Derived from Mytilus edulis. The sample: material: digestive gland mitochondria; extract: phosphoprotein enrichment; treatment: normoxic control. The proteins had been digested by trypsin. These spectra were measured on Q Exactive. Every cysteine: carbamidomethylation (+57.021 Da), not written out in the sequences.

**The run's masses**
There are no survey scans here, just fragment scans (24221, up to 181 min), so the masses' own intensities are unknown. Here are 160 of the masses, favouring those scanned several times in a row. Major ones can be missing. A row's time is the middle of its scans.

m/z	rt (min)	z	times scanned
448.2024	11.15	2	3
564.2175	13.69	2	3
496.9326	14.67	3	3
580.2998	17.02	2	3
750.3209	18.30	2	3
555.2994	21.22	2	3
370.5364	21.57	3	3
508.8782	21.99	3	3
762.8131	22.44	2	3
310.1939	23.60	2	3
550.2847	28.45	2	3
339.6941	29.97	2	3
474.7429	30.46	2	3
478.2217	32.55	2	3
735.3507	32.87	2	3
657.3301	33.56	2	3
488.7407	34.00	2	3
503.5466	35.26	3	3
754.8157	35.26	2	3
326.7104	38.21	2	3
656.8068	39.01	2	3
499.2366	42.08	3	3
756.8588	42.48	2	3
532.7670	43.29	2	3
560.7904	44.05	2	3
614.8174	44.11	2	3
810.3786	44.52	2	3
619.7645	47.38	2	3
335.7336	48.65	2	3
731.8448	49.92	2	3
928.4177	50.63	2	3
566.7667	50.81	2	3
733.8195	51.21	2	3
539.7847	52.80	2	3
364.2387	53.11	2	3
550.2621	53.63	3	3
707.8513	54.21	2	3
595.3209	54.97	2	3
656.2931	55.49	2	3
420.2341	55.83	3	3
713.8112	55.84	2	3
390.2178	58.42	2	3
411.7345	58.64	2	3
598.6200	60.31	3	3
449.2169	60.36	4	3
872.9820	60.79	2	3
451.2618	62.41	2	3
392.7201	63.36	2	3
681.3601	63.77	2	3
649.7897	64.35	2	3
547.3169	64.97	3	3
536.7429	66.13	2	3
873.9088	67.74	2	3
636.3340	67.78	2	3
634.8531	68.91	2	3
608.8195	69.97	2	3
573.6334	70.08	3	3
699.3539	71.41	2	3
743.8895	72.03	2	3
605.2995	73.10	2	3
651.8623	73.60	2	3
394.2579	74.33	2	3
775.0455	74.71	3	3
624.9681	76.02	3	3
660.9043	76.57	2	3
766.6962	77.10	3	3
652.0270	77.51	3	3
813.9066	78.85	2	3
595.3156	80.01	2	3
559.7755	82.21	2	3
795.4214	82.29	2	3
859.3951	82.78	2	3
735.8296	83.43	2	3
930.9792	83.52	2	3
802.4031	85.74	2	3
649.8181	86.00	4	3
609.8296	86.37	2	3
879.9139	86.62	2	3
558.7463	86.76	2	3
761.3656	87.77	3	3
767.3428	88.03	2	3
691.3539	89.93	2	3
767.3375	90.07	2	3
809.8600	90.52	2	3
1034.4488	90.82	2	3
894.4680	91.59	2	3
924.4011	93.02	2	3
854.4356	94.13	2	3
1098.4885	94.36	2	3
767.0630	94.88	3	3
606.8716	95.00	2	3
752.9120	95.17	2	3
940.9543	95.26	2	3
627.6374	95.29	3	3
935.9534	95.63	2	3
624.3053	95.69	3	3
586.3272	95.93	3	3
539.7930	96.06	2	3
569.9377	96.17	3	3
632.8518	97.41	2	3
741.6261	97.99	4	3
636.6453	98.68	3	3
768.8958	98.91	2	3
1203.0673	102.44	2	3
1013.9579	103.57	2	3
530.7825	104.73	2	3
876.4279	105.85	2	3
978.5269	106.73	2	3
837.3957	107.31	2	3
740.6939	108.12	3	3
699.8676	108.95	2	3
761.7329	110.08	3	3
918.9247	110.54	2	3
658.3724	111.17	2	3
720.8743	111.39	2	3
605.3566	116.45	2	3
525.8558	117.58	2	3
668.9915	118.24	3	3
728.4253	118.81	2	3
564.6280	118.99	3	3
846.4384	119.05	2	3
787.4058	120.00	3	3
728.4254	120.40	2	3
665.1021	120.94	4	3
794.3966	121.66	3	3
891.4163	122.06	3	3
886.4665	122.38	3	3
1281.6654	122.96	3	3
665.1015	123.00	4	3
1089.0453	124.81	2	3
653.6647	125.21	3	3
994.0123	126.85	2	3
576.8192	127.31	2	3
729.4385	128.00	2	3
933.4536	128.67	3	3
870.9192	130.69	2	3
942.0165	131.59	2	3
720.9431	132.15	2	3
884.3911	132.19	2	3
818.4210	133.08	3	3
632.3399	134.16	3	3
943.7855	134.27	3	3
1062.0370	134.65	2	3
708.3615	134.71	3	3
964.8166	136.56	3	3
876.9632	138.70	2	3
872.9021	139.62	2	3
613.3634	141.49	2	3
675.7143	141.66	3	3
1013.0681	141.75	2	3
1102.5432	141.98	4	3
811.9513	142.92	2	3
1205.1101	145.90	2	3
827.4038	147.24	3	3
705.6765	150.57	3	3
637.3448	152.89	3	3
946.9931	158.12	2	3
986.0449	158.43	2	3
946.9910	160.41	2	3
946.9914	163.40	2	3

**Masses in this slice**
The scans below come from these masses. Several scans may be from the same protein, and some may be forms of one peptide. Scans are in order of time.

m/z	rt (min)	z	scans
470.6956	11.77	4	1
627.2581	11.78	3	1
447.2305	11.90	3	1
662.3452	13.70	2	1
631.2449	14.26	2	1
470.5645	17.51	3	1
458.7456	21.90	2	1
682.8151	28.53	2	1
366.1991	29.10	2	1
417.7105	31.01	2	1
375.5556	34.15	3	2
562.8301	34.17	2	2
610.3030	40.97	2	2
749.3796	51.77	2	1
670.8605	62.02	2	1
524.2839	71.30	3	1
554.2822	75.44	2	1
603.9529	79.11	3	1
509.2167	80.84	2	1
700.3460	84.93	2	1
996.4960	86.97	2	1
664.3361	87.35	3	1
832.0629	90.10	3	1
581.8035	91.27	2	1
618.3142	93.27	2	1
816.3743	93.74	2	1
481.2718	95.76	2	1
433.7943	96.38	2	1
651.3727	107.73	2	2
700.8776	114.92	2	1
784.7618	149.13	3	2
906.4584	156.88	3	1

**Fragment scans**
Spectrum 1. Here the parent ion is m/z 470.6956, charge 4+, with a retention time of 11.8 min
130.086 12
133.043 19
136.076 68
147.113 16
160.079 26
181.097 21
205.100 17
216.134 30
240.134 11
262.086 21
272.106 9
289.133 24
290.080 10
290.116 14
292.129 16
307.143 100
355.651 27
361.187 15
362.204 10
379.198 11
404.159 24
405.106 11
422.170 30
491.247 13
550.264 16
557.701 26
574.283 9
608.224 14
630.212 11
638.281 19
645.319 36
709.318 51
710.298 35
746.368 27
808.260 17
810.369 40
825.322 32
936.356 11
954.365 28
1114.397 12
Peptide: SKYQGTTCEDCKDCK
Confidence: very high
Fragment matches: 147.11 = y1; 307.14 = y2; 422.17 = y3; 550.26 = y4; 710.30 = y5; 355.65 = y5^2+; 825.32 = y6; 954.37 = y7; 1114.40 = y8; 557.70 = y8^2+; 608.22 = y9^2+; 216.13 = b2; 379.20 = b3; 130.09 = y1-17; 289.13 = y2-18; 290.12 = y2-17; 404.16 = y3-18; 936.36 = y7-18; 361.19 = b3-18; 181.10 = b3-18^2+; 262.09 = internal TC; 290.08 = internal CE; 292.13 = internal YQ; 405.11 = internal CED; 133.04 = C(cam) immonium; 136.08 = Y immonium

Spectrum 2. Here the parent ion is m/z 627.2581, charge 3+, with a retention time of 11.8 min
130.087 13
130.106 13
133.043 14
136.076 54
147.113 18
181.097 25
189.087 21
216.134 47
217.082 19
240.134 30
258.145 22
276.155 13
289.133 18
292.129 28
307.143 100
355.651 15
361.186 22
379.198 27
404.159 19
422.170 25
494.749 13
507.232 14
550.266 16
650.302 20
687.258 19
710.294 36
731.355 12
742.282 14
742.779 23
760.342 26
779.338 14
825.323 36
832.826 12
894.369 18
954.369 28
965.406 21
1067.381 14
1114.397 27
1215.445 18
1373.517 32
The same neutral mass as scan 1, at another charge and at about the same time. Shared peaks include that scan's y2, y3, y4, y5, y5^2+, y6, y7 and y8.
Peptide: SKYQGTTCEDCKDCK
Confidence: very high
Fragment matches: 147.11 = y1; 307.14 = y2; 422.17 = y3; 550.27 = y4; 710.29 = y5; 355.65 = y5^2+; 825.32 = y6; 954.37 = y7; 1114.40 = y8; 1215.45 = y9; 1373.52 = y11; 687.26 = y11^2+; 832.83 = y13^2+; 216.13 = b2; 379.20 = b3; 130.09 = y1-17; 289.13 = y2-18; 404.16 = y3-18; 742.28 = y12-18^2+; 742.78 = y12-17^2+; 361.19 = b3-18; 181.10 = b3-18^2+; 292.13 = internal YQ; 133.04 = C(cam) immonium; 136.08 = Y immonium

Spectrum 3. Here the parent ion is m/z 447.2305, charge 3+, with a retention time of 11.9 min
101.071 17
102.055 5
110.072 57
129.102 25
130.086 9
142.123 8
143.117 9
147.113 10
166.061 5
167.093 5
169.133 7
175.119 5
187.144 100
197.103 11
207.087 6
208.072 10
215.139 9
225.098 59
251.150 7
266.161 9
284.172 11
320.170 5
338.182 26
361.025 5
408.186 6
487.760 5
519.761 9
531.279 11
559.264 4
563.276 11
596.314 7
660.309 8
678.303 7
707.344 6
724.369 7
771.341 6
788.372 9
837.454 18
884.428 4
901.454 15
Peptide: TLSHLQTM(ox)QHK
Confidence: very high
Fragment matches: 147.11 = y1; 284.17 = y2; 559.26 = y4; 660.31 = y5; 788.37 = y6; 901.45 = y7; 519.76 = y8^2+; 563.28 = y9^2+; 215.14 = b2; 129.10 = y1-18; 130.09 = y1-17; 266.16 = y2-18; 596.31 = y5-64; 724.37 = y6-64; 771.34 = y6-17; 837.45 = y7-64; 884.43 = y7-17; 487.76 = y8-64^2+; 531.28 = y9-64^2+; 187.14 = a2; 197.10 = internal SH-28; 207.09 = internal SH-18; 225.10 = internal SH; 251.15 = internal HL; 320.17 = internal LSH-18; 338.18 = internal LSH; 101.07 = Q immonium; 110.07 = H immonium

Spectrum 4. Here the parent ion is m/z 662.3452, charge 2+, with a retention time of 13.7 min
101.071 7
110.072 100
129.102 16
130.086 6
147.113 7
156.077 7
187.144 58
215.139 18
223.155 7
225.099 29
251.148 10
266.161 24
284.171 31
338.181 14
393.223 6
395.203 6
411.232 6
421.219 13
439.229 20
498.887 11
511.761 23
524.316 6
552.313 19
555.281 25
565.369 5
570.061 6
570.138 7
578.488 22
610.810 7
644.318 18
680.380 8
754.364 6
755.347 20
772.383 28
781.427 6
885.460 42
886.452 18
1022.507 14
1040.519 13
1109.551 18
Compared with scan 3, this peptide measures about 15.99 Da lighter. Shared peaks include that scan's b2, y1 and y2. Shifted by that mass, divided by the ion's charge: that scan's y5 to 644.32, y6 to 772.38, y7 to 885.46, y8^2+ to 511.76, y9^2+ to 555.28.
Peptide: TLSHLQTMQHK
Confidence: very high
Fragment matches: 147.11 = y1; 284.17 = y2; 644.32 = y5; 772.38 = y6; 885.46 = y7; 1022.51 = y8; 511.76 = y8^2+; 1109.55 = y9; 555.28 = y9^2+; 215.14 = b2; 439.23 = b4; 552.31 = b5; 680.38 = b6; 781.43 = b7; 1040.52 = b9; 129.10 = y1-18; 130.09 = y1-17; 266.16 = y2-18; 395.20 = y3-17; 754.36 = y6-18; 755.35 = y6-17; 421.22 = b4-18; 187.14 = a2; 411.23 = a4; 524.32 = a5; 223.16 = internal HL-28; 225.10 = internal SH; 251.15 = internal HL; 338.18 = internal LSH; 101.07 = Q immonium; 110.07 = H immonium

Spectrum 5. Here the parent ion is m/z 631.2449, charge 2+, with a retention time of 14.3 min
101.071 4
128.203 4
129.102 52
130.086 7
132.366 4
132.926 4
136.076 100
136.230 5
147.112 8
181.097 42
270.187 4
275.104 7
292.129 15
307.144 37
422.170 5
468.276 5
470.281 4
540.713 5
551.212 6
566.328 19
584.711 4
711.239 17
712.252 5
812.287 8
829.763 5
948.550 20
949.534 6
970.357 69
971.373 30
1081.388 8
Against scan 2, the neutral mass is about 618.28 Da lighter. Shared peaks include scan 2's y1, y2 and y3.
Peptide: YQGTTCEDCK
Confidence: very high
Fragment matches: 147.11 = y1; 307.14 = y2; 422.17 = y3; 551.21 = y4; 711.24 = y5; 812.29 = y6; 970.36 = y8; 292.13 = b2; 129.10 = y1-18; 130.09 = y1-17; 1081.39 = y9-17; 275.10 = b2-17; 101.07 = Q immonium; 136.08 = Y immonium

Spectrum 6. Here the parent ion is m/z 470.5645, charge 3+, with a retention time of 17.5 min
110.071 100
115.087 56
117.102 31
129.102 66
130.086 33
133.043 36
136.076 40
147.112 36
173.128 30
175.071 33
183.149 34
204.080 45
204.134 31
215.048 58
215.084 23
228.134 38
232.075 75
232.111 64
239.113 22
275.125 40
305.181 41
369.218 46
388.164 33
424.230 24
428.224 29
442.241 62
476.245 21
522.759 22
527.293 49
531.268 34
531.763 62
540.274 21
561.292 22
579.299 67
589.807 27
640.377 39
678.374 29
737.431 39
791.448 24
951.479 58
Peptide: ACVQCLVHHTGK
Confidence: very high
Fragment matches: 147.11 = y1; 204.13 = y2; 305.18 = y3; 442.24 = y4; 579.30 = y5; 791.45 = y7; 951.48 = y8; 476.25 = y8^2+; 540.27 = y9^2+; 589.81 = y10^2+; 232.08 = b2; 129.10 = y1-18; 130.09 = y1-17; 424.23 = y4-18; 561.29 = y5-18; 531.27 = y9-18^2+; 531.76 = y9-17^2+; 204.08 = a2; 228.13 = internal VQ; 239.11 = internal HT; 275.13 = internal HH; 388.16 = internal CVQ; 110.07 = H immonium; 133.04 = C(cam) immonium

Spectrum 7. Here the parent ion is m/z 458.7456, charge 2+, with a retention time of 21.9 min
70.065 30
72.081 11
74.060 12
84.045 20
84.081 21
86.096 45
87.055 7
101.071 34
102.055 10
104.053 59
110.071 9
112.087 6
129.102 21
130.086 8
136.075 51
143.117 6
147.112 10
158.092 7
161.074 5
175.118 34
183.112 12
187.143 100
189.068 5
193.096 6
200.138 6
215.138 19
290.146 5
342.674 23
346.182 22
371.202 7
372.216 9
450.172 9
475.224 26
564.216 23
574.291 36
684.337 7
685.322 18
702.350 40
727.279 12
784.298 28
Peptide: TLQVEGNR
Confidence: very high
Fragment matches: 175.12 = y1; 346.18 = y3; 475.22 = y4; 574.29 = y5; 702.35 = y6; 215.14 = b2; 158.09 = y1-17; 684.34 = y6-18; 685.32 = y6-17; 342.67 = y6-18^2+; 74.06 = a1; 187.14 = a2; 72.08 = V immonium; 84.05 = E-18 immonium; 86.10 = L/I immonium; 87.06 = N immonium; 101.07 = Q immonium; 102.06 = E immonium; 112.09 = R-17 immonium

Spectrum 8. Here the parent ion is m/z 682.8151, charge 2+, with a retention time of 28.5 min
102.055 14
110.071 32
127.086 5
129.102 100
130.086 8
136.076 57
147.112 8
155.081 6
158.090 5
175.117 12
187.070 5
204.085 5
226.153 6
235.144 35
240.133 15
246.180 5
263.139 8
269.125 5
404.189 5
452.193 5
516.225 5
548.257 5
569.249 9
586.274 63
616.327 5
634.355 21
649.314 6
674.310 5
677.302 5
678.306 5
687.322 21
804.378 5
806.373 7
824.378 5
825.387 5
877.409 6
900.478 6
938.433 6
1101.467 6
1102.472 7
Peptide: unidentified

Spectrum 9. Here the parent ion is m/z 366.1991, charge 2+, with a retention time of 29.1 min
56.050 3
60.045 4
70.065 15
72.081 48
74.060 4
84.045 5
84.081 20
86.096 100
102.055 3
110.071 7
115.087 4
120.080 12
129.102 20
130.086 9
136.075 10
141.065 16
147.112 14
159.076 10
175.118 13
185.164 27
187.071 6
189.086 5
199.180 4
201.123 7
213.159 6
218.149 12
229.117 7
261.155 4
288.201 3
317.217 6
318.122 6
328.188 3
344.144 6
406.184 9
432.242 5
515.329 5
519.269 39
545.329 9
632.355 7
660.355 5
Peptide: ADLDVAK
Confidence: very high
Fragment matches: 147.11 = y1; 218.15 = y2; 317.22 = y3; 432.24 = y4; 545.33 = y5; 660.36 = y6; 187.07 = b2; 129.10 = y1-18; 130.09 = y1-17; 201.12 = y2-17; 159.08 = a2; 229.12 = internal DL; 328.19 = internal LDV; 344.14 = internal DLD; 72.08 = V immonium; 84.08 = K-17 immonium; 86.10 = L/I immonium

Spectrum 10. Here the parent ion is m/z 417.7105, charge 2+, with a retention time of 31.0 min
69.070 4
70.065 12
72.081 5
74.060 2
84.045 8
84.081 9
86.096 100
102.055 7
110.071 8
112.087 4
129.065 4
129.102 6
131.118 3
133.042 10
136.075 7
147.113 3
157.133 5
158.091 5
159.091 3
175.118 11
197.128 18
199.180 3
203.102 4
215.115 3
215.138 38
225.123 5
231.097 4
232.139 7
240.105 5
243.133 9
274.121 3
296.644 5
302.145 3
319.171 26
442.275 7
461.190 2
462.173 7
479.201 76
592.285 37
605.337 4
Peptide: ELICSGR
Confidence: very high
Fragment matches: 175.12 = y1; 232.14 = y2; 319.17 = y3; 479.20 = y4; 240.11 = y4^2+; 592.29 = y5; 296.64 = y5^2+; 243.13 = b2; 158.09 = y1-17; 215.12 = y2-17; 302.15 = y3-17; 461.19 = y4-18; 462.17 = y4-17; 231.10 = y4-18^2+; 225.12 = b2-18; 102.06 = a1; 215.14 = a2; 274.12 = internal IC; 84.05 = E-18 immonium; 86.10 = L/I immonium; 112.09 = R-17 immonium; 133.04 = C(cam) immonium

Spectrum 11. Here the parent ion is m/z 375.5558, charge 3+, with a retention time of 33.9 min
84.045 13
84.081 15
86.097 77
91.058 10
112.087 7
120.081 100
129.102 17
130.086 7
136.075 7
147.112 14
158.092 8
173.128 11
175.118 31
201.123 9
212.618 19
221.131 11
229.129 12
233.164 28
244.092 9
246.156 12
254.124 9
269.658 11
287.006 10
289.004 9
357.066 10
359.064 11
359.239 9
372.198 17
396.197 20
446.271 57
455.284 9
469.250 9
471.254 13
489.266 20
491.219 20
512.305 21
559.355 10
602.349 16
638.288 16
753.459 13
Peptide: TNRPPLSLAR
Confidence: very high
Fragment matches: 175.12 = y1; 246.16 = y2; 359.24 = y3; 446.27 = y4; 559.36 = y5; 753.46 = y7; 455.28 = y8^2+; 512.31 = y9^2+; 372.20 = b3; 469.25 = b4; 158.09 = y1-17; 229.13 = y2-17; 86.10 = L/I immonium; 112.09 = R-17 immonium

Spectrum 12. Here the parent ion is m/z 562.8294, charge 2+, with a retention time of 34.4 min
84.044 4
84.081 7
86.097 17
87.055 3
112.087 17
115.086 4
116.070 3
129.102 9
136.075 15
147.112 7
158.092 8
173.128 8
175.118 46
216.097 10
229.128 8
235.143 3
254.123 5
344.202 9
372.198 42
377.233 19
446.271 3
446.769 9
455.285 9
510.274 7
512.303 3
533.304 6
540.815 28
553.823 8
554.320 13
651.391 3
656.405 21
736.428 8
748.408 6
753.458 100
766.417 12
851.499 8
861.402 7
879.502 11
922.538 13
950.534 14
The same neutral mass as scan 11, in a different charge state. Shared peaks include scan 11's b3, y1, y4, y7, y8^2+ and y9^2+.
Peptide: TNRPPLSLAR
Confidence: very high
Fragment matches: 175.12 = y1; 446.27 = y4; 656.41 = y6; 753.46 = y7; 377.23 = y7^2+; 455.29 = y8^2+; 512.30 = y9^2+; 216.10 = b2; 372.20 = b3; 766.42 = b7; 879.50 = b8; 950.53 = b9; 158.09 = y1-17; 229.13 = y2-17; 736.43 = y7-17; 446.77 = y8-17^2+; 748.41 = b7-18; 344.20 = a3; 922.54 = a9; 553.82 = p-18^2+; 554.32 = p-17^2+; 86.10 = L/I immonium; 87.06 = N immonium; 112.09 = R-17 immonium

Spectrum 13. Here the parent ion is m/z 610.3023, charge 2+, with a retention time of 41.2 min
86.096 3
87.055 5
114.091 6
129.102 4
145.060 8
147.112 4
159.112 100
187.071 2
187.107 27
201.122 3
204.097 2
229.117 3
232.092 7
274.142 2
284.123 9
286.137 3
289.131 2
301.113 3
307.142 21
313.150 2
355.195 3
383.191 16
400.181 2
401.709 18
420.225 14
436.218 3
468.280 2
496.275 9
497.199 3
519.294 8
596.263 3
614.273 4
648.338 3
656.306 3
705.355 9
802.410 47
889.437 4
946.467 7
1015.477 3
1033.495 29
Peptide: SVSGSPGEVICK
Confidence: very high
Fragment matches: 147.11 = y1; 307.14 = y2; 420.23 = y3; 519.29 = y4; 648.34 = y5; 705.36 = y6; 802.41 = y7; 401.71 = y7^2+; 889.44 = y8; 946.47 = y9; 1033.50 = y10; 187.11 = b2; 274.14 = b3; 129.10 = y1-18; 289.13 = y2-18; 436.22 = y8-18^2+; 1015.48 = y10-18; 313.15 = b4-18; 400.18 = b5-18; 159.11 = a2; 145.06 = internal SG; 187.07 = internal GE; 201.12 = internal EV-28; 229.12 = internal EV; 232.09 = internal SGS; 284.12 = internal PGE; 286.14 = internal GEV; 383.19 = internal PGEV; 496.28 = internal PGEVI; 656.31 = internal PGEVIC; 86.10 = L/I immonium

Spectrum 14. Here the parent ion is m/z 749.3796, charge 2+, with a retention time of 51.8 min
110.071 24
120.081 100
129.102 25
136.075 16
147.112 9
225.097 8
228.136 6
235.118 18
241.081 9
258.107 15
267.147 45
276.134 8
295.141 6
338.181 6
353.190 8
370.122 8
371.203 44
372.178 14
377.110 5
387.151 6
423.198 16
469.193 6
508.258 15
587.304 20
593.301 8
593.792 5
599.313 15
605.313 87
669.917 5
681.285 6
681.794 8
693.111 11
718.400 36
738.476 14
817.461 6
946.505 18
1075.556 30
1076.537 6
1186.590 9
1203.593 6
Peptide: FFQEEVLPHHSK
Confidence: very high
Fragment matches: 147.11 = y1; 371.20 = y3; 508.26 = y4; 605.31 = y5; 718.40 = y6; 817.46 = y7; 946.51 = y8; 1075.56 = y9; 1203.59 = y10; 295.14 = b2; 423.20 = b3; 681.29 = b5; 129.10 = y1-18; 353.19 = y3-18; 587.30 = y5-18; 1186.59 = y10-17; 593.30 = y10-18^2+; 593.79 = y10-17^2+; 267.15 = a2; 225.10 = internal HS; 235.12 = internal PH; 258.11 = internal QE; 276.13 = internal FQ; 372.18 = internal PHH; 387.15 = internal QEE; 110.07 = H immonium; 120.08 = F immonium

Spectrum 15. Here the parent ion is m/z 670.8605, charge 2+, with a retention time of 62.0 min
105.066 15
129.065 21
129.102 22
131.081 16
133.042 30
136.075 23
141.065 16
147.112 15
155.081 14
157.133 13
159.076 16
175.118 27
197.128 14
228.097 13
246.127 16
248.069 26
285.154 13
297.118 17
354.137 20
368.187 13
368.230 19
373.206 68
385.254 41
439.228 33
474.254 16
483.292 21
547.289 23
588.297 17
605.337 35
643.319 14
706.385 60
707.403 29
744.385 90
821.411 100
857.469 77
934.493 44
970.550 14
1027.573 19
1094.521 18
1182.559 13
Peptide: AGANGLLGVNTPEK
Confidence: very high
Fragment matches: 147.11 = y1; 373.21 = y3; 474.25 = y4; 588.30 = y5; 744.39 = y7; 857.47 = y8; 970.55 = y9; 1027.57 = y10; 129.07 = b2; 129.10 = y1-18; 297.12 = b4-17; 354.14 = b5-17; 285.15 = internal NGL

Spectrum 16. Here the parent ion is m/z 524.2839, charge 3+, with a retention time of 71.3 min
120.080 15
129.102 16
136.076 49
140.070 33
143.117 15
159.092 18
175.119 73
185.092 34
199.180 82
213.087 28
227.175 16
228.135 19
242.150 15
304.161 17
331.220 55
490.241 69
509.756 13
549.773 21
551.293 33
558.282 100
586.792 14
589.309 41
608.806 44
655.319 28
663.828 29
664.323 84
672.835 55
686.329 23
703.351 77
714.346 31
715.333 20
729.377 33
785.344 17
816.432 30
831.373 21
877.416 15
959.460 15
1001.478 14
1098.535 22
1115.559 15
Peptide: IIQTPGLWESDRR
Confidence: very high
Fragment matches: 175.12 = y1; 331.22 = y2; 509.76 = y8^2+; 1115.56 = y9; 558.28 = y9^2+; 608.81 = y10^2+; 672.84 = y11^2+; 729.38 = y12^2+; 227.18 = b2; 831.37 = y6-17; 1001.48 = y8-17; 1098.54 = y9-17; 549.77 = y9-17^2+; 663.83 = y11-18^2+; 664.32 = y11-17^2+; 199.18 = a2; 242.15 = internal IQ; 159.09 = W immonium

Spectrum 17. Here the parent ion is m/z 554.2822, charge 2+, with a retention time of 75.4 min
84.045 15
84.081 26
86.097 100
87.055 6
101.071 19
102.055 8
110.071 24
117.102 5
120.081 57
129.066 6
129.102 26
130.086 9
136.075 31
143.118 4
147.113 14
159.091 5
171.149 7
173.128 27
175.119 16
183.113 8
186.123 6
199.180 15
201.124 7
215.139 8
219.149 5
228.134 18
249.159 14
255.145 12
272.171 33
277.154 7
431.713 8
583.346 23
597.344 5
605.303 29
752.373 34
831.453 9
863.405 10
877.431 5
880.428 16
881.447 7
Peptide: GAVQFGFEPR
Confidence: very high
Fragment matches: 175.12 = y1; 272.17 = y2; 605.30 = y5; 752.37 = y6; 880.43 = y7; 129.07 = b2; 228.13 = b3; 255.15 = y2-17; 863.41 = y7-17; 431.71 = y7-18^2+; 101.07 = a2; 84.05 = E-18 immonium; 102.06 = E immonium; 120.08 = F immonium

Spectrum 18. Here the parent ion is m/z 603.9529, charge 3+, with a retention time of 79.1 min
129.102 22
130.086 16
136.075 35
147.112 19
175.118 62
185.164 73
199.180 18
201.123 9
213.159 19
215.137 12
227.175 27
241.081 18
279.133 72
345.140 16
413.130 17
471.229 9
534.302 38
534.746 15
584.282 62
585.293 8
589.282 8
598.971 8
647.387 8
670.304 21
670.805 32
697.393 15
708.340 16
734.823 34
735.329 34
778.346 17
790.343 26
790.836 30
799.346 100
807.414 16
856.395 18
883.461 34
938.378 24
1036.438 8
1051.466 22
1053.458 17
Peptide: VIEEGDVLCSDRFDR
Confidence: very high
Fragment matches: 175.12 = y1; 708.34 = y5; 534.75 = y8^2+; 584.28 = y9^2+; 670.30 = y11^2+; 734.82 = y12^2+; 799.35 = y13^2+; 213.16 = b2; 778.35 = y6-17; 938.38 = y7-17; 1051.47 = y8-17; 790.34 = y13-18^2+; 790.84 = y13-17^2+; 185.16 = a2; 670.81 = y11^2+ 13C; 735.33 = y12^2+ 13C

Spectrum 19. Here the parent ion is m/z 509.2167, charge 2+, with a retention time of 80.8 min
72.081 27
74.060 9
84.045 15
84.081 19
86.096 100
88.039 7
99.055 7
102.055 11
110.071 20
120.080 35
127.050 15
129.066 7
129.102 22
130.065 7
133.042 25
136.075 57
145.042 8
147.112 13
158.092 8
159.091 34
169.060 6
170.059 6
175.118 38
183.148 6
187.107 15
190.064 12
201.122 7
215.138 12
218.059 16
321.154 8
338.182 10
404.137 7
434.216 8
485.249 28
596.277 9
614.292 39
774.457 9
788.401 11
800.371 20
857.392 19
Peptide: CGWEFYR
Confidence: very high
Fragment matches: 175.12 = y1; 338.18 = y2; 485.25 = y3; 614.29 = y4; 800.37 = y5; 857.39 = y6; 218.06 = b2; 404.14 = b3; 158.09 = y1-17; 321.15 = y2-17; 596.28 = y4-18; 133.04 = a1; 190.06 = a2; 84.05 = E-18 immonium; 102.06 = E immonium; 120.08 = F immonium; 136.08 = Y immonium; 159.09 = W immonium

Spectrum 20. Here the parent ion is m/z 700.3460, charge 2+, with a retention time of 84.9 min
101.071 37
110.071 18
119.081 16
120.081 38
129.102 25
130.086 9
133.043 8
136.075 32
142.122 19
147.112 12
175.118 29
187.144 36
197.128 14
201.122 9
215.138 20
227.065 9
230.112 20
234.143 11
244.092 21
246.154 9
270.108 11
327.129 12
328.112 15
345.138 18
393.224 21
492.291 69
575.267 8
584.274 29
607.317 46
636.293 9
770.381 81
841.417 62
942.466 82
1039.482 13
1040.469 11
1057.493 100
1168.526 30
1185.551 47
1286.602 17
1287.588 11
Peptide: ITQDTAYDVFAR
Confidence: very high
Fragment matches: 175.12 = y1; 246.15 = y2; 393.22 = y3; 492.29 = y4; 607.32 = y5; 770.38 = y6; 841.42 = y7; 942.47 = y8; 1057.49 = y9; 1185.55 = y10; 1286.60 = y11; 215.14 = b2; 1039.48 = y9-18; 1040.47 = y9-17; 1168.53 = y10-17; 584.27 = y10-18^2+; 197.13 = b2-18; 187.14 = a2; 230.11 = internal TQ; 244.09 = internal QD; 327.13 = internal TQD-18; 345.14 = internal TQD; 101.07 = Q immonium; 120.08 = F immonium; 136.08 = Y immonium

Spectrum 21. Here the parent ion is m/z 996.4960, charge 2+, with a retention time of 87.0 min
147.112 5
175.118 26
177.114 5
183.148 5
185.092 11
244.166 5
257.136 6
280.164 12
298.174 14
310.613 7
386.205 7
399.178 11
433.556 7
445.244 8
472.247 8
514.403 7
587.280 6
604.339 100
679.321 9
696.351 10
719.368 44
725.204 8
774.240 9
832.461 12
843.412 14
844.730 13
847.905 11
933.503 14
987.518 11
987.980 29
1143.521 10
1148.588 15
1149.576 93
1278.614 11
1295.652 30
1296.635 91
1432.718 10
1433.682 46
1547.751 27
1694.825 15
Peptide: SPIFNHFSETIN(deam)GASTLR
Confidence: very high
Fragment matches: 175.12 = y1; 604.34 = y6; 719.37 = y7; 832.46 = y8; 933.50 = y9; 1149.58 = y11; 1296.64 = y12; 1433.68 = y13; 1547.75 = y14; 1694.83 = y15; 847.91 = y15^2+; 185.09 = b2; 298.17 = b3; 445.24 = b4; 696.35 = b6; 843.41 = b7; 1278.61 = y12-18; 280.16 = b3-18; 679.32 = b6-17; 1143.52 = b10-17; 987.98 = p-17^2+; 399.18 = internal FNH

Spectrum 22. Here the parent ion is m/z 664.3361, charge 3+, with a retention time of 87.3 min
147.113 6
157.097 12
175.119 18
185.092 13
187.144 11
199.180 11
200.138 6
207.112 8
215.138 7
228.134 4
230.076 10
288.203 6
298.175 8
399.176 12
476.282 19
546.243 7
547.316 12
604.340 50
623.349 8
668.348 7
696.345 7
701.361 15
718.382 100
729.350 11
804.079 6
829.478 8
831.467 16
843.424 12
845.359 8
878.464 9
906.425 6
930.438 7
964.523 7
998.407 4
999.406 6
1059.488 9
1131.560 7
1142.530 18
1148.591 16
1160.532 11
Relative to scan 21, this peptide measures about 0.99 Da lighter. Shared peaks include that scan's b2, b3, b6, y1 and y6. Shifted by that mass: scan 21's y7 to 718.38, y8 to 831.47, y11 to 1148.59.
Peptide: SPIFNHFSETINGASTLR
Confidence: very high
Fragment matches: 175.12 = y1; 288.20 = y2; 476.28 = y4; 547.32 = y5; 604.34 = y6; 718.38 = y7; 831.47 = y8; 1148.59 = y11; 185.09 = b2; 298.18 = b3; 696.35 = b6; 930.44 = b8; 1059.49 = b9; 1160.53 = b10; 701.36 = y7-17; 1131.56 = y11-17; 1142.53 = b10-18; 157.10 = a2; 668.35 = a6; 187.14 = internal TI-28; 200.14 = internal IN-28; 215.14 = internal TI; 228.13 = internal IN; 399.18 = internal FNH; 546.24 = internal FNHF

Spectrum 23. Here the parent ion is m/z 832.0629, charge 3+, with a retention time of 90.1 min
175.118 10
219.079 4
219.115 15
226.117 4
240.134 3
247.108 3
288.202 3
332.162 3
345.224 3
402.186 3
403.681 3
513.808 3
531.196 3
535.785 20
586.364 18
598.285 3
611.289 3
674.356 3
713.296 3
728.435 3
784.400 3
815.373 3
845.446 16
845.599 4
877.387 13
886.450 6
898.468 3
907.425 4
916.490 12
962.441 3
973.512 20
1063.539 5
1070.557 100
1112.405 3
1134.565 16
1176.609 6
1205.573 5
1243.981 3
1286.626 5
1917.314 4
Peptide: M(ox)VAGTCIGAIAM(ox)SEPGAGSDLQGIR
Confidence: high
Fragment matches: 175.12 = y1; 288.20 = y2; 345.22 = y3; 586.36 = y5; 845.45 = y8; 916.49 = y9; 973.51 = y10; 1070.56 = y11; 535.79 = y11^2+; 1286.63 = y13; 247.11 = b2; 877.39 = b9; 898.47 = y9-18; 219.12 = a2; 219.08 = internal AM(ox); 226.12 = internal PGA; 332.16 = internal IAM(ox)

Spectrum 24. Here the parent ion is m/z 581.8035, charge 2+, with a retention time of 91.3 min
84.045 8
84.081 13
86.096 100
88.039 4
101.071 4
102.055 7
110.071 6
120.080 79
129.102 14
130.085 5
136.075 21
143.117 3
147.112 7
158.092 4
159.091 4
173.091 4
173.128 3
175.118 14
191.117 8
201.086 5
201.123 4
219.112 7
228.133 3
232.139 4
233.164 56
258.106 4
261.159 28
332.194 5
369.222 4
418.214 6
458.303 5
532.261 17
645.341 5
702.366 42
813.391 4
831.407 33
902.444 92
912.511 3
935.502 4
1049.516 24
Peptide: IFAEGINWGR
Confidence: very high
Fragment matches: 175.12 = y1; 232.14 = y2; 418.21 = y3; 532.26 = y4; 645.34 = y5; 702.37 = y6; 831.41 = y7; 902.44 = y8; 1049.52 = y9; 261.16 = b2; 332.19 = b3; 158.09 = y1-17; 813.39 = y7-18; 233.16 = a2; 173.09 = internal AE-28; 191.12 = internal FA-28; 201.09 = internal AE; 219.11 = internal FA; 228.13 = internal IN; 258.11 = internal AEG; 84.05 = E-18 immonium; 86.10 = L/I immonium; 102.06 = E immonium; 120.08 = F immonium; 159.09 = W immonium

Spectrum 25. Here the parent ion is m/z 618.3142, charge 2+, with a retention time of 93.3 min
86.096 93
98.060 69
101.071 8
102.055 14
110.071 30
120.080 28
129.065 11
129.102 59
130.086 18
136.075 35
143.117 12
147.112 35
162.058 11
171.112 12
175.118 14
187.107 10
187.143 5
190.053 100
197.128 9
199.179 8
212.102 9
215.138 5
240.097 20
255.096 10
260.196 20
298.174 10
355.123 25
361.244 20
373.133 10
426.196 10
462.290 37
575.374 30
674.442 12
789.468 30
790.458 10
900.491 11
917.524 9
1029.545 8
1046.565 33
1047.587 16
Peptide: (ac)-M(ox)EQDVLTTLK
Confidence: very high
Fragment matches: 147.11 = y1; 260.20 = y2; 361.24 = y3; 462.29 = y4; 575.37 = y5; 674.44 = y6; 789.47 = y7; 917.52 = y8; 1046.57 = y9; 190.05 = b1; 129.10 = y1-18; 130.09 = y1-17; 1029.55 = y9-17; 255.10 = b2-64; 162.06 = a1; 187.14 = internal LT-28; 197.13 = internal LT-18; 215.14 = internal LT; 355.12 = internal EQD-18; 373.13 = internal EQD; 86.10 = L/I immonium; 101.07 = Q immonium; 102.06 = E immonium

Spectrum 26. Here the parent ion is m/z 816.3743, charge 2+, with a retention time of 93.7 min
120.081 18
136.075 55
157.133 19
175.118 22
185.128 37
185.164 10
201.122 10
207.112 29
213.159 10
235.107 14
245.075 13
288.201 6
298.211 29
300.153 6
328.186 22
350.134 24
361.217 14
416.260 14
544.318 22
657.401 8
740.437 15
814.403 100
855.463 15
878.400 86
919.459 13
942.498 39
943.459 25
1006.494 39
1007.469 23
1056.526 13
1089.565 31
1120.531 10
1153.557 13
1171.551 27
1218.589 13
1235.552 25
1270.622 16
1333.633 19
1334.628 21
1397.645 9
Peptide: YADEFSDM(ox)IQQLR
Confidence: very high
Fragment matches: 175.12 = y1; 288.20 = y2; 416.26 = y3; 544.32 = y4; 657.40 = y5; 919.46 = y7; 1006.49 = y8; 1153.56 = y9; 235.11 = b2; 350.13 = b3; 740.44 = y6-64; 855.46 = y7-64; 942.50 = y8-64; 1089.57 = y9-64; 1333.63 = y11-64; 207.11 = a2; 120.08 = F immonium; 136.08 = Y immonium; 1334.63 = y11-64 13C

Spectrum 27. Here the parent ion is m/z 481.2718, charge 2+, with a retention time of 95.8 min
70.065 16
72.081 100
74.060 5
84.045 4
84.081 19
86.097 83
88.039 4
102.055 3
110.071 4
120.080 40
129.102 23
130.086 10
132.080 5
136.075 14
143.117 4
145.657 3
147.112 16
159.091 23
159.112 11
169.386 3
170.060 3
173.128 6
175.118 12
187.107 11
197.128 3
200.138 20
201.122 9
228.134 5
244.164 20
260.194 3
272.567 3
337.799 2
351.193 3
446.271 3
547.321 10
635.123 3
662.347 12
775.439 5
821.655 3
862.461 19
Peptide: VSLDTWLK
Confidence: very high
Fragment matches: 147.11 = y1; 260.19 = y2; 446.27 = y3; 547.32 = y4; 662.35 = y5; 862.46 = y7; 187.11 = b2; 129.10 = y1-18; 130.09 = y1-17; 159.11 = a2; 173.13 = internal SL-28; 201.12 = internal SL; 72.08 = V immonium; 74.06 = T immonium; 84.08 = K-17 immonium; 86.10 = L/I immonium; 88.04 = D immonium; 159.09 = W immonium

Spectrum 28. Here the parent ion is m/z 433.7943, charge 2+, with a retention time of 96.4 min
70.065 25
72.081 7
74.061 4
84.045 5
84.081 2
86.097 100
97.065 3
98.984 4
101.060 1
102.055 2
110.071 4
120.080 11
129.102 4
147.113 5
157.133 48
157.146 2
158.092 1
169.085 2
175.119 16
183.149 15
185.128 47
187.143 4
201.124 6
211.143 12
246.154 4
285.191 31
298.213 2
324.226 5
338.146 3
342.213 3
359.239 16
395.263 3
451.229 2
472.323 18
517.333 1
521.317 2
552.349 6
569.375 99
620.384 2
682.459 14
Peptide: ALLPLLAR
Confidence: very high
Fragment matches: 175.12 = y1; 246.15 = y2; 359.24 = y3; 472.32 = y4; 569.38 = y5; 285.19 = y5^2+; 682.46 = y6; 185.13 = b2; 298.21 = b3; 395.26 = b4; 158.09 = y1-17; 342.21 = y3-17; 552.35 = y5-17; 157.13 = a2; 183.15 = internal LP-28; 211.14 = internal LP; 324.23 = internal LLP; 70.07 = P immonium; 86.10 = L/I immonium

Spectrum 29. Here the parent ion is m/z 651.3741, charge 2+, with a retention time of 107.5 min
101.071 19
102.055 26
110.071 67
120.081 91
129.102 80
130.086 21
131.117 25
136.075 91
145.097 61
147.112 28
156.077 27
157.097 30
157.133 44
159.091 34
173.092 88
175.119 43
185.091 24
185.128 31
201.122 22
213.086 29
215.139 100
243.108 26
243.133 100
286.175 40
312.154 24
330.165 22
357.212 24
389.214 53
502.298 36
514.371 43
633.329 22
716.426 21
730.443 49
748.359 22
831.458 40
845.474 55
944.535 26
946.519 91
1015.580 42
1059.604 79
Peptide: IEITDTDLILR
Confidence: high
Fragment matches: 175.12 = y1; 514.37 = y4; 730.44 = y6; 845.47 = y7; 946.52 = y8; 1059.60 = y9; 243.13 = b2; 357.21 = y6-17^2+; 215.14 = a2; 312.15 = internal ITD-18; 330.17 = internal ITD; 102.06 = E immonium
Probable co-eluting peptide: TAIAIDTIINQK/2 at m/z 650.88, with 147.11 = y1; 173.09 = b2; 286.18 = b3; 389.21 = y3; 502.30 = y4; 716.43 = y6; 831.46 = y7; 944.54 = y8; 1015.58 = y9

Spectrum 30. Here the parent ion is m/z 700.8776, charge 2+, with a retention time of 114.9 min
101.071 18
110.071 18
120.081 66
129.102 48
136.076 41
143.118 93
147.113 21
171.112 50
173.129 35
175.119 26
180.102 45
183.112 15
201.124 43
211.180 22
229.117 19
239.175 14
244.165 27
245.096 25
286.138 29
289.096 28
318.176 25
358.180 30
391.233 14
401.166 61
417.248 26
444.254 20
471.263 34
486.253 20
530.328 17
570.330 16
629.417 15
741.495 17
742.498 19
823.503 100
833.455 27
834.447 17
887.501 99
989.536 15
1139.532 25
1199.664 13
Peptide: GIDDIPM(ox)ILVGNK
Confidence: very high
Fragment matches: 147.11 = y1; 318.18 = y3; 417.25 = y4; 530.33 = y5; 887.50 = y8; 444.25 = y8^2+; 171.11 = b2; 286.14 = b3; 401.17 = b4; 129.10 = y1-18; 823.50 = y8-64; 143.12 = a2; 358.18 = internal IPM(ox); 471.26 = internal IPM(ox)I; 570.33 = internal PM(ox)ILV
Probable co-eluting peptide: CGAFFAESIQGVGGTVQFPK/3 at m/z 700.68, with 244.17 = y2; 289.10 = b3; 391.23 = y3; 833.46 = y8; 989.54 = y10

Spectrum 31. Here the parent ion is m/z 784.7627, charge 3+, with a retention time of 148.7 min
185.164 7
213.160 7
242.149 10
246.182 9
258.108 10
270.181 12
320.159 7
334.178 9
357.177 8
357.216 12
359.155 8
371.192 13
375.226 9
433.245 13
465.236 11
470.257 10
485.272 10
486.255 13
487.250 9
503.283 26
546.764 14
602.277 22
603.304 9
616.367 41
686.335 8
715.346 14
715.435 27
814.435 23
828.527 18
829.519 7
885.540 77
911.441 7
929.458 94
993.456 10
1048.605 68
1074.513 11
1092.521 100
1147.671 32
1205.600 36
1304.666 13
Peptide: SGVDKDIVDYIVYGIVIQEVK
Confidence: very high
Fragment matches: 246.18 = y2; 375.23 = y3; 503.28 = y4; 616.37 = y5; 715.44 = y6; 828.53 = y7; 885.54 = y8; 1048.61 = y9; 1147.67 = y10; 359.16 = b4; 487.25 = b5; 602.28 = b6; 814.44 = b8; 929.46 = b9; 465.24 = b9^2+; 1092.52 = b10; 546.76 = b10^2+; 1205.60 = b11; 603.30 = b11^2+; 1304.67 = b12; 357.22 = y3-18; 485.27 = y4-18; 486.26 = y4-17; 911.44 = b9-18; 1074.51 = b10-18; 185.16 = internal IV-28; 213.16 = internal IV; 242.15 = internal IQ; 258.11 = internal QE; 270.18 = internal GIV; 320.16 = internal VYG; 334.18 = internal YGI; 357.18 = internal QEV; 371.19 = internal IQE; 433.25 = internal IVYG; 470.26 = internal VIQE

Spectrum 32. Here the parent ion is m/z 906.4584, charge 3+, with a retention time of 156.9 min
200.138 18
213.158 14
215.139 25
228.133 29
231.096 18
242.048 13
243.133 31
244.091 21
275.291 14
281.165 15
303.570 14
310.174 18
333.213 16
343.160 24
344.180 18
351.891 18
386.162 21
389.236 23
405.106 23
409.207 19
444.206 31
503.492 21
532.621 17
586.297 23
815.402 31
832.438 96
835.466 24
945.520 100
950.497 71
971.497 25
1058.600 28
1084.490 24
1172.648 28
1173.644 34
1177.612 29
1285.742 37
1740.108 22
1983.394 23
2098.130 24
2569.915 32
Peptide: IETELNDICDEVINLLDTNLIEK with an M+1 precursor
Confidence: high
Fragment matches: 389.24 = y3; 832.44 = y7; 945.52 = y8; 1058.60 = y9; 1172.65 = y10; 1285.74 = y11; 243.13 = b2; 344.18 = b3; 586.30 = b5; 815.40 = y7-17; 215.14 = a2; 343.16 = internal LND; 405.11 = internal CDE; 444.21 = internal LDTN; 1173.64 = y10 13C

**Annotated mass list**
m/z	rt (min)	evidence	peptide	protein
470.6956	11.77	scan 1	SKYQGTTCEDCKDCK	Integrin beta (A0A8S3S6M3)
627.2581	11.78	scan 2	SKYQGTTCEDCKDCK	Integrin beta (A0A8S3S6M3)
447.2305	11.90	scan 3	TLSHLQTM(ox)QHK	Long-chain specific acyl-CoA dehydrogenase, mitochondrial (A0A8S3TNH9)
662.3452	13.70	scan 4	TLSHLQTMQHK	Long-chain specific acyl-CoA dehydrogenase, mitochondrial (A0A8S3TNH9)
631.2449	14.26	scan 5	YQGTTCEDCK	Integrin beta (A0A8S3S6M3)
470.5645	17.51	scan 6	ACVQCLVHHTGK	Integrin beta (A0A8S3S6M3)
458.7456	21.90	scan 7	TLQVEGNR	small monomeric GTPase (A0A8S3QD62)
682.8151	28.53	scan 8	unassigned	-
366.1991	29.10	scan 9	ADLDVAK	Leucine-rich repeat protein soc-2 homolog (A0A8S3U0Z1)
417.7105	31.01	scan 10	ELICSGR	Integrin beta (A0A8S3S6M3)
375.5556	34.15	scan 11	TNRPPLSLAR	RP-L18e (A0A8S3Q5A9)
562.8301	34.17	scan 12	TNRPPLSLAR	RP-L18e (A0A8S3Q5A9)
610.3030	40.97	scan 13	SVSGSPGEVICK	UspA domain-containing protein (A0A8S3QIJ9)
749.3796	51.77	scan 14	FFQEEVLPHHSK	Long-chain specific acyl-CoA dehydrogenase, mitochondrial (A0A8S3TNH9)
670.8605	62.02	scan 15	AGANGLLGVNTPEK	Long-chain specific acyl-CoA dehydrogenase, mitochondrial (A0A8S3TNH9)
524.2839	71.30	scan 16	IIQTPGLWESDRR	small monomeric GTPase (A0A8S3QD62)
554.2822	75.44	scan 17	GAVQFGFEPR	Uncharacterized protein (A0A8S3Q6Q1)
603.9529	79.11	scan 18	VIEEGDVLCSDRFDR	Uncharacterized protein (A0A8S3Q6Q1)
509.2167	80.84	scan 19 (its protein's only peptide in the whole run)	CGWEFYR	NADH dehydrogenase [ubiquinone] 1 alpha subcomplex subunit 8 (A0A8S3PQ71) (rests on one peptide)
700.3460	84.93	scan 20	ITQDTAYDVFAR	BAK (A0A8S3VCB8)
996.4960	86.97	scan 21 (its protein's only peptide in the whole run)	SPIFNHFSETIN(deam)GASTLR	ABC-type glutathione-S-conjugate transporter (A0A8S3RAR4) (rests on one peptide)
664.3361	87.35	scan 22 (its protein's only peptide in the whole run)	SPIFNHFSETINGASTLR	ABC-type glutathione-S-conjugate transporter (A0A8S3RAR4) (rests on one peptide)
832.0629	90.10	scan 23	M(ox)VAGTCIGAIAM(ox)SEPGAGSDLQGIR	Long-chain specific acyl-CoA dehydrogenase, mitochondrial (A0A8S3TNH9)
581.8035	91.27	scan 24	IFAEGINWGR	BAK (A0A8S3VCB8)
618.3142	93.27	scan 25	(ac)-M(ox)EQDVLTTLK	small monomeric GTPase (A0A8S3QD62)
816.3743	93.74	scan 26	YADEFSDM(ox)IQQLR	BAK (A0A8S3VCB8)
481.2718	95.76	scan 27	VSLDTWLK	TBC1D23 (A0A8S3QCV9)
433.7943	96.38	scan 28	ALLPLLAR	E1.3.3.6 (A0A8S3Q1E4)
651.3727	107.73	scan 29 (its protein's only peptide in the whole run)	IEITDTDLILR	FRS2 (A0A8S3RWE6) (rests on one peptide)
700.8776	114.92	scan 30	GIDDIPM(ox)ILVGNK	small monomeric GTPase (A0A8S3VAR1)
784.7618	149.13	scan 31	SGVDKDIVDYIVYGIVIQEVK	acetyl-CoA C-acyltransferase (A0A8S3RL88)
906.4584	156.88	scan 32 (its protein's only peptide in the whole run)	IETELNDICDEVINLLDTNLIEK with an M+1 precursor	YWHAB_Q_Z (A0A8S3TET0) (rests on one peptide)

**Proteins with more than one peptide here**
- Scans 1, 2, 5, 6 and 10: 4 peptides of Integrin beta (MEDL_31257, A0A8S3S6M3). These scans cover residues 261-267, 369-383 and 391-402 of its 536 residues.
- Scans 3, 4, 14, 15 and 23: 4 peptides of Long-chain specific acyl-CoA dehydrogenase, mitochondrial (MEDL_44626, A0A8S3TNH9). These scans cover residues 74-85, 100-113, 168-192 and 330-340 of its 436 residues.
- Scans 7, 16 and 25: 3 peptides of small monomeric GTPase (MEDL_8410, A0A8S3QD62). These scans cover residues 1-10, 49-56 and 169-181 of its 203 residues.
- Scans 17 and 18: 2 peptides of Uncharacterized protein (MEDL_5652, A0A8S3Q6Q1). These scans cover residues 483-492 and 522-536 of its 638 residues.
- Scans 20, 24 and 26: 3 peptides of BAK (MEDL_66489, A0A8S3VCB8). These scans cover residues 103-127 and 132-141 of its 228 residues.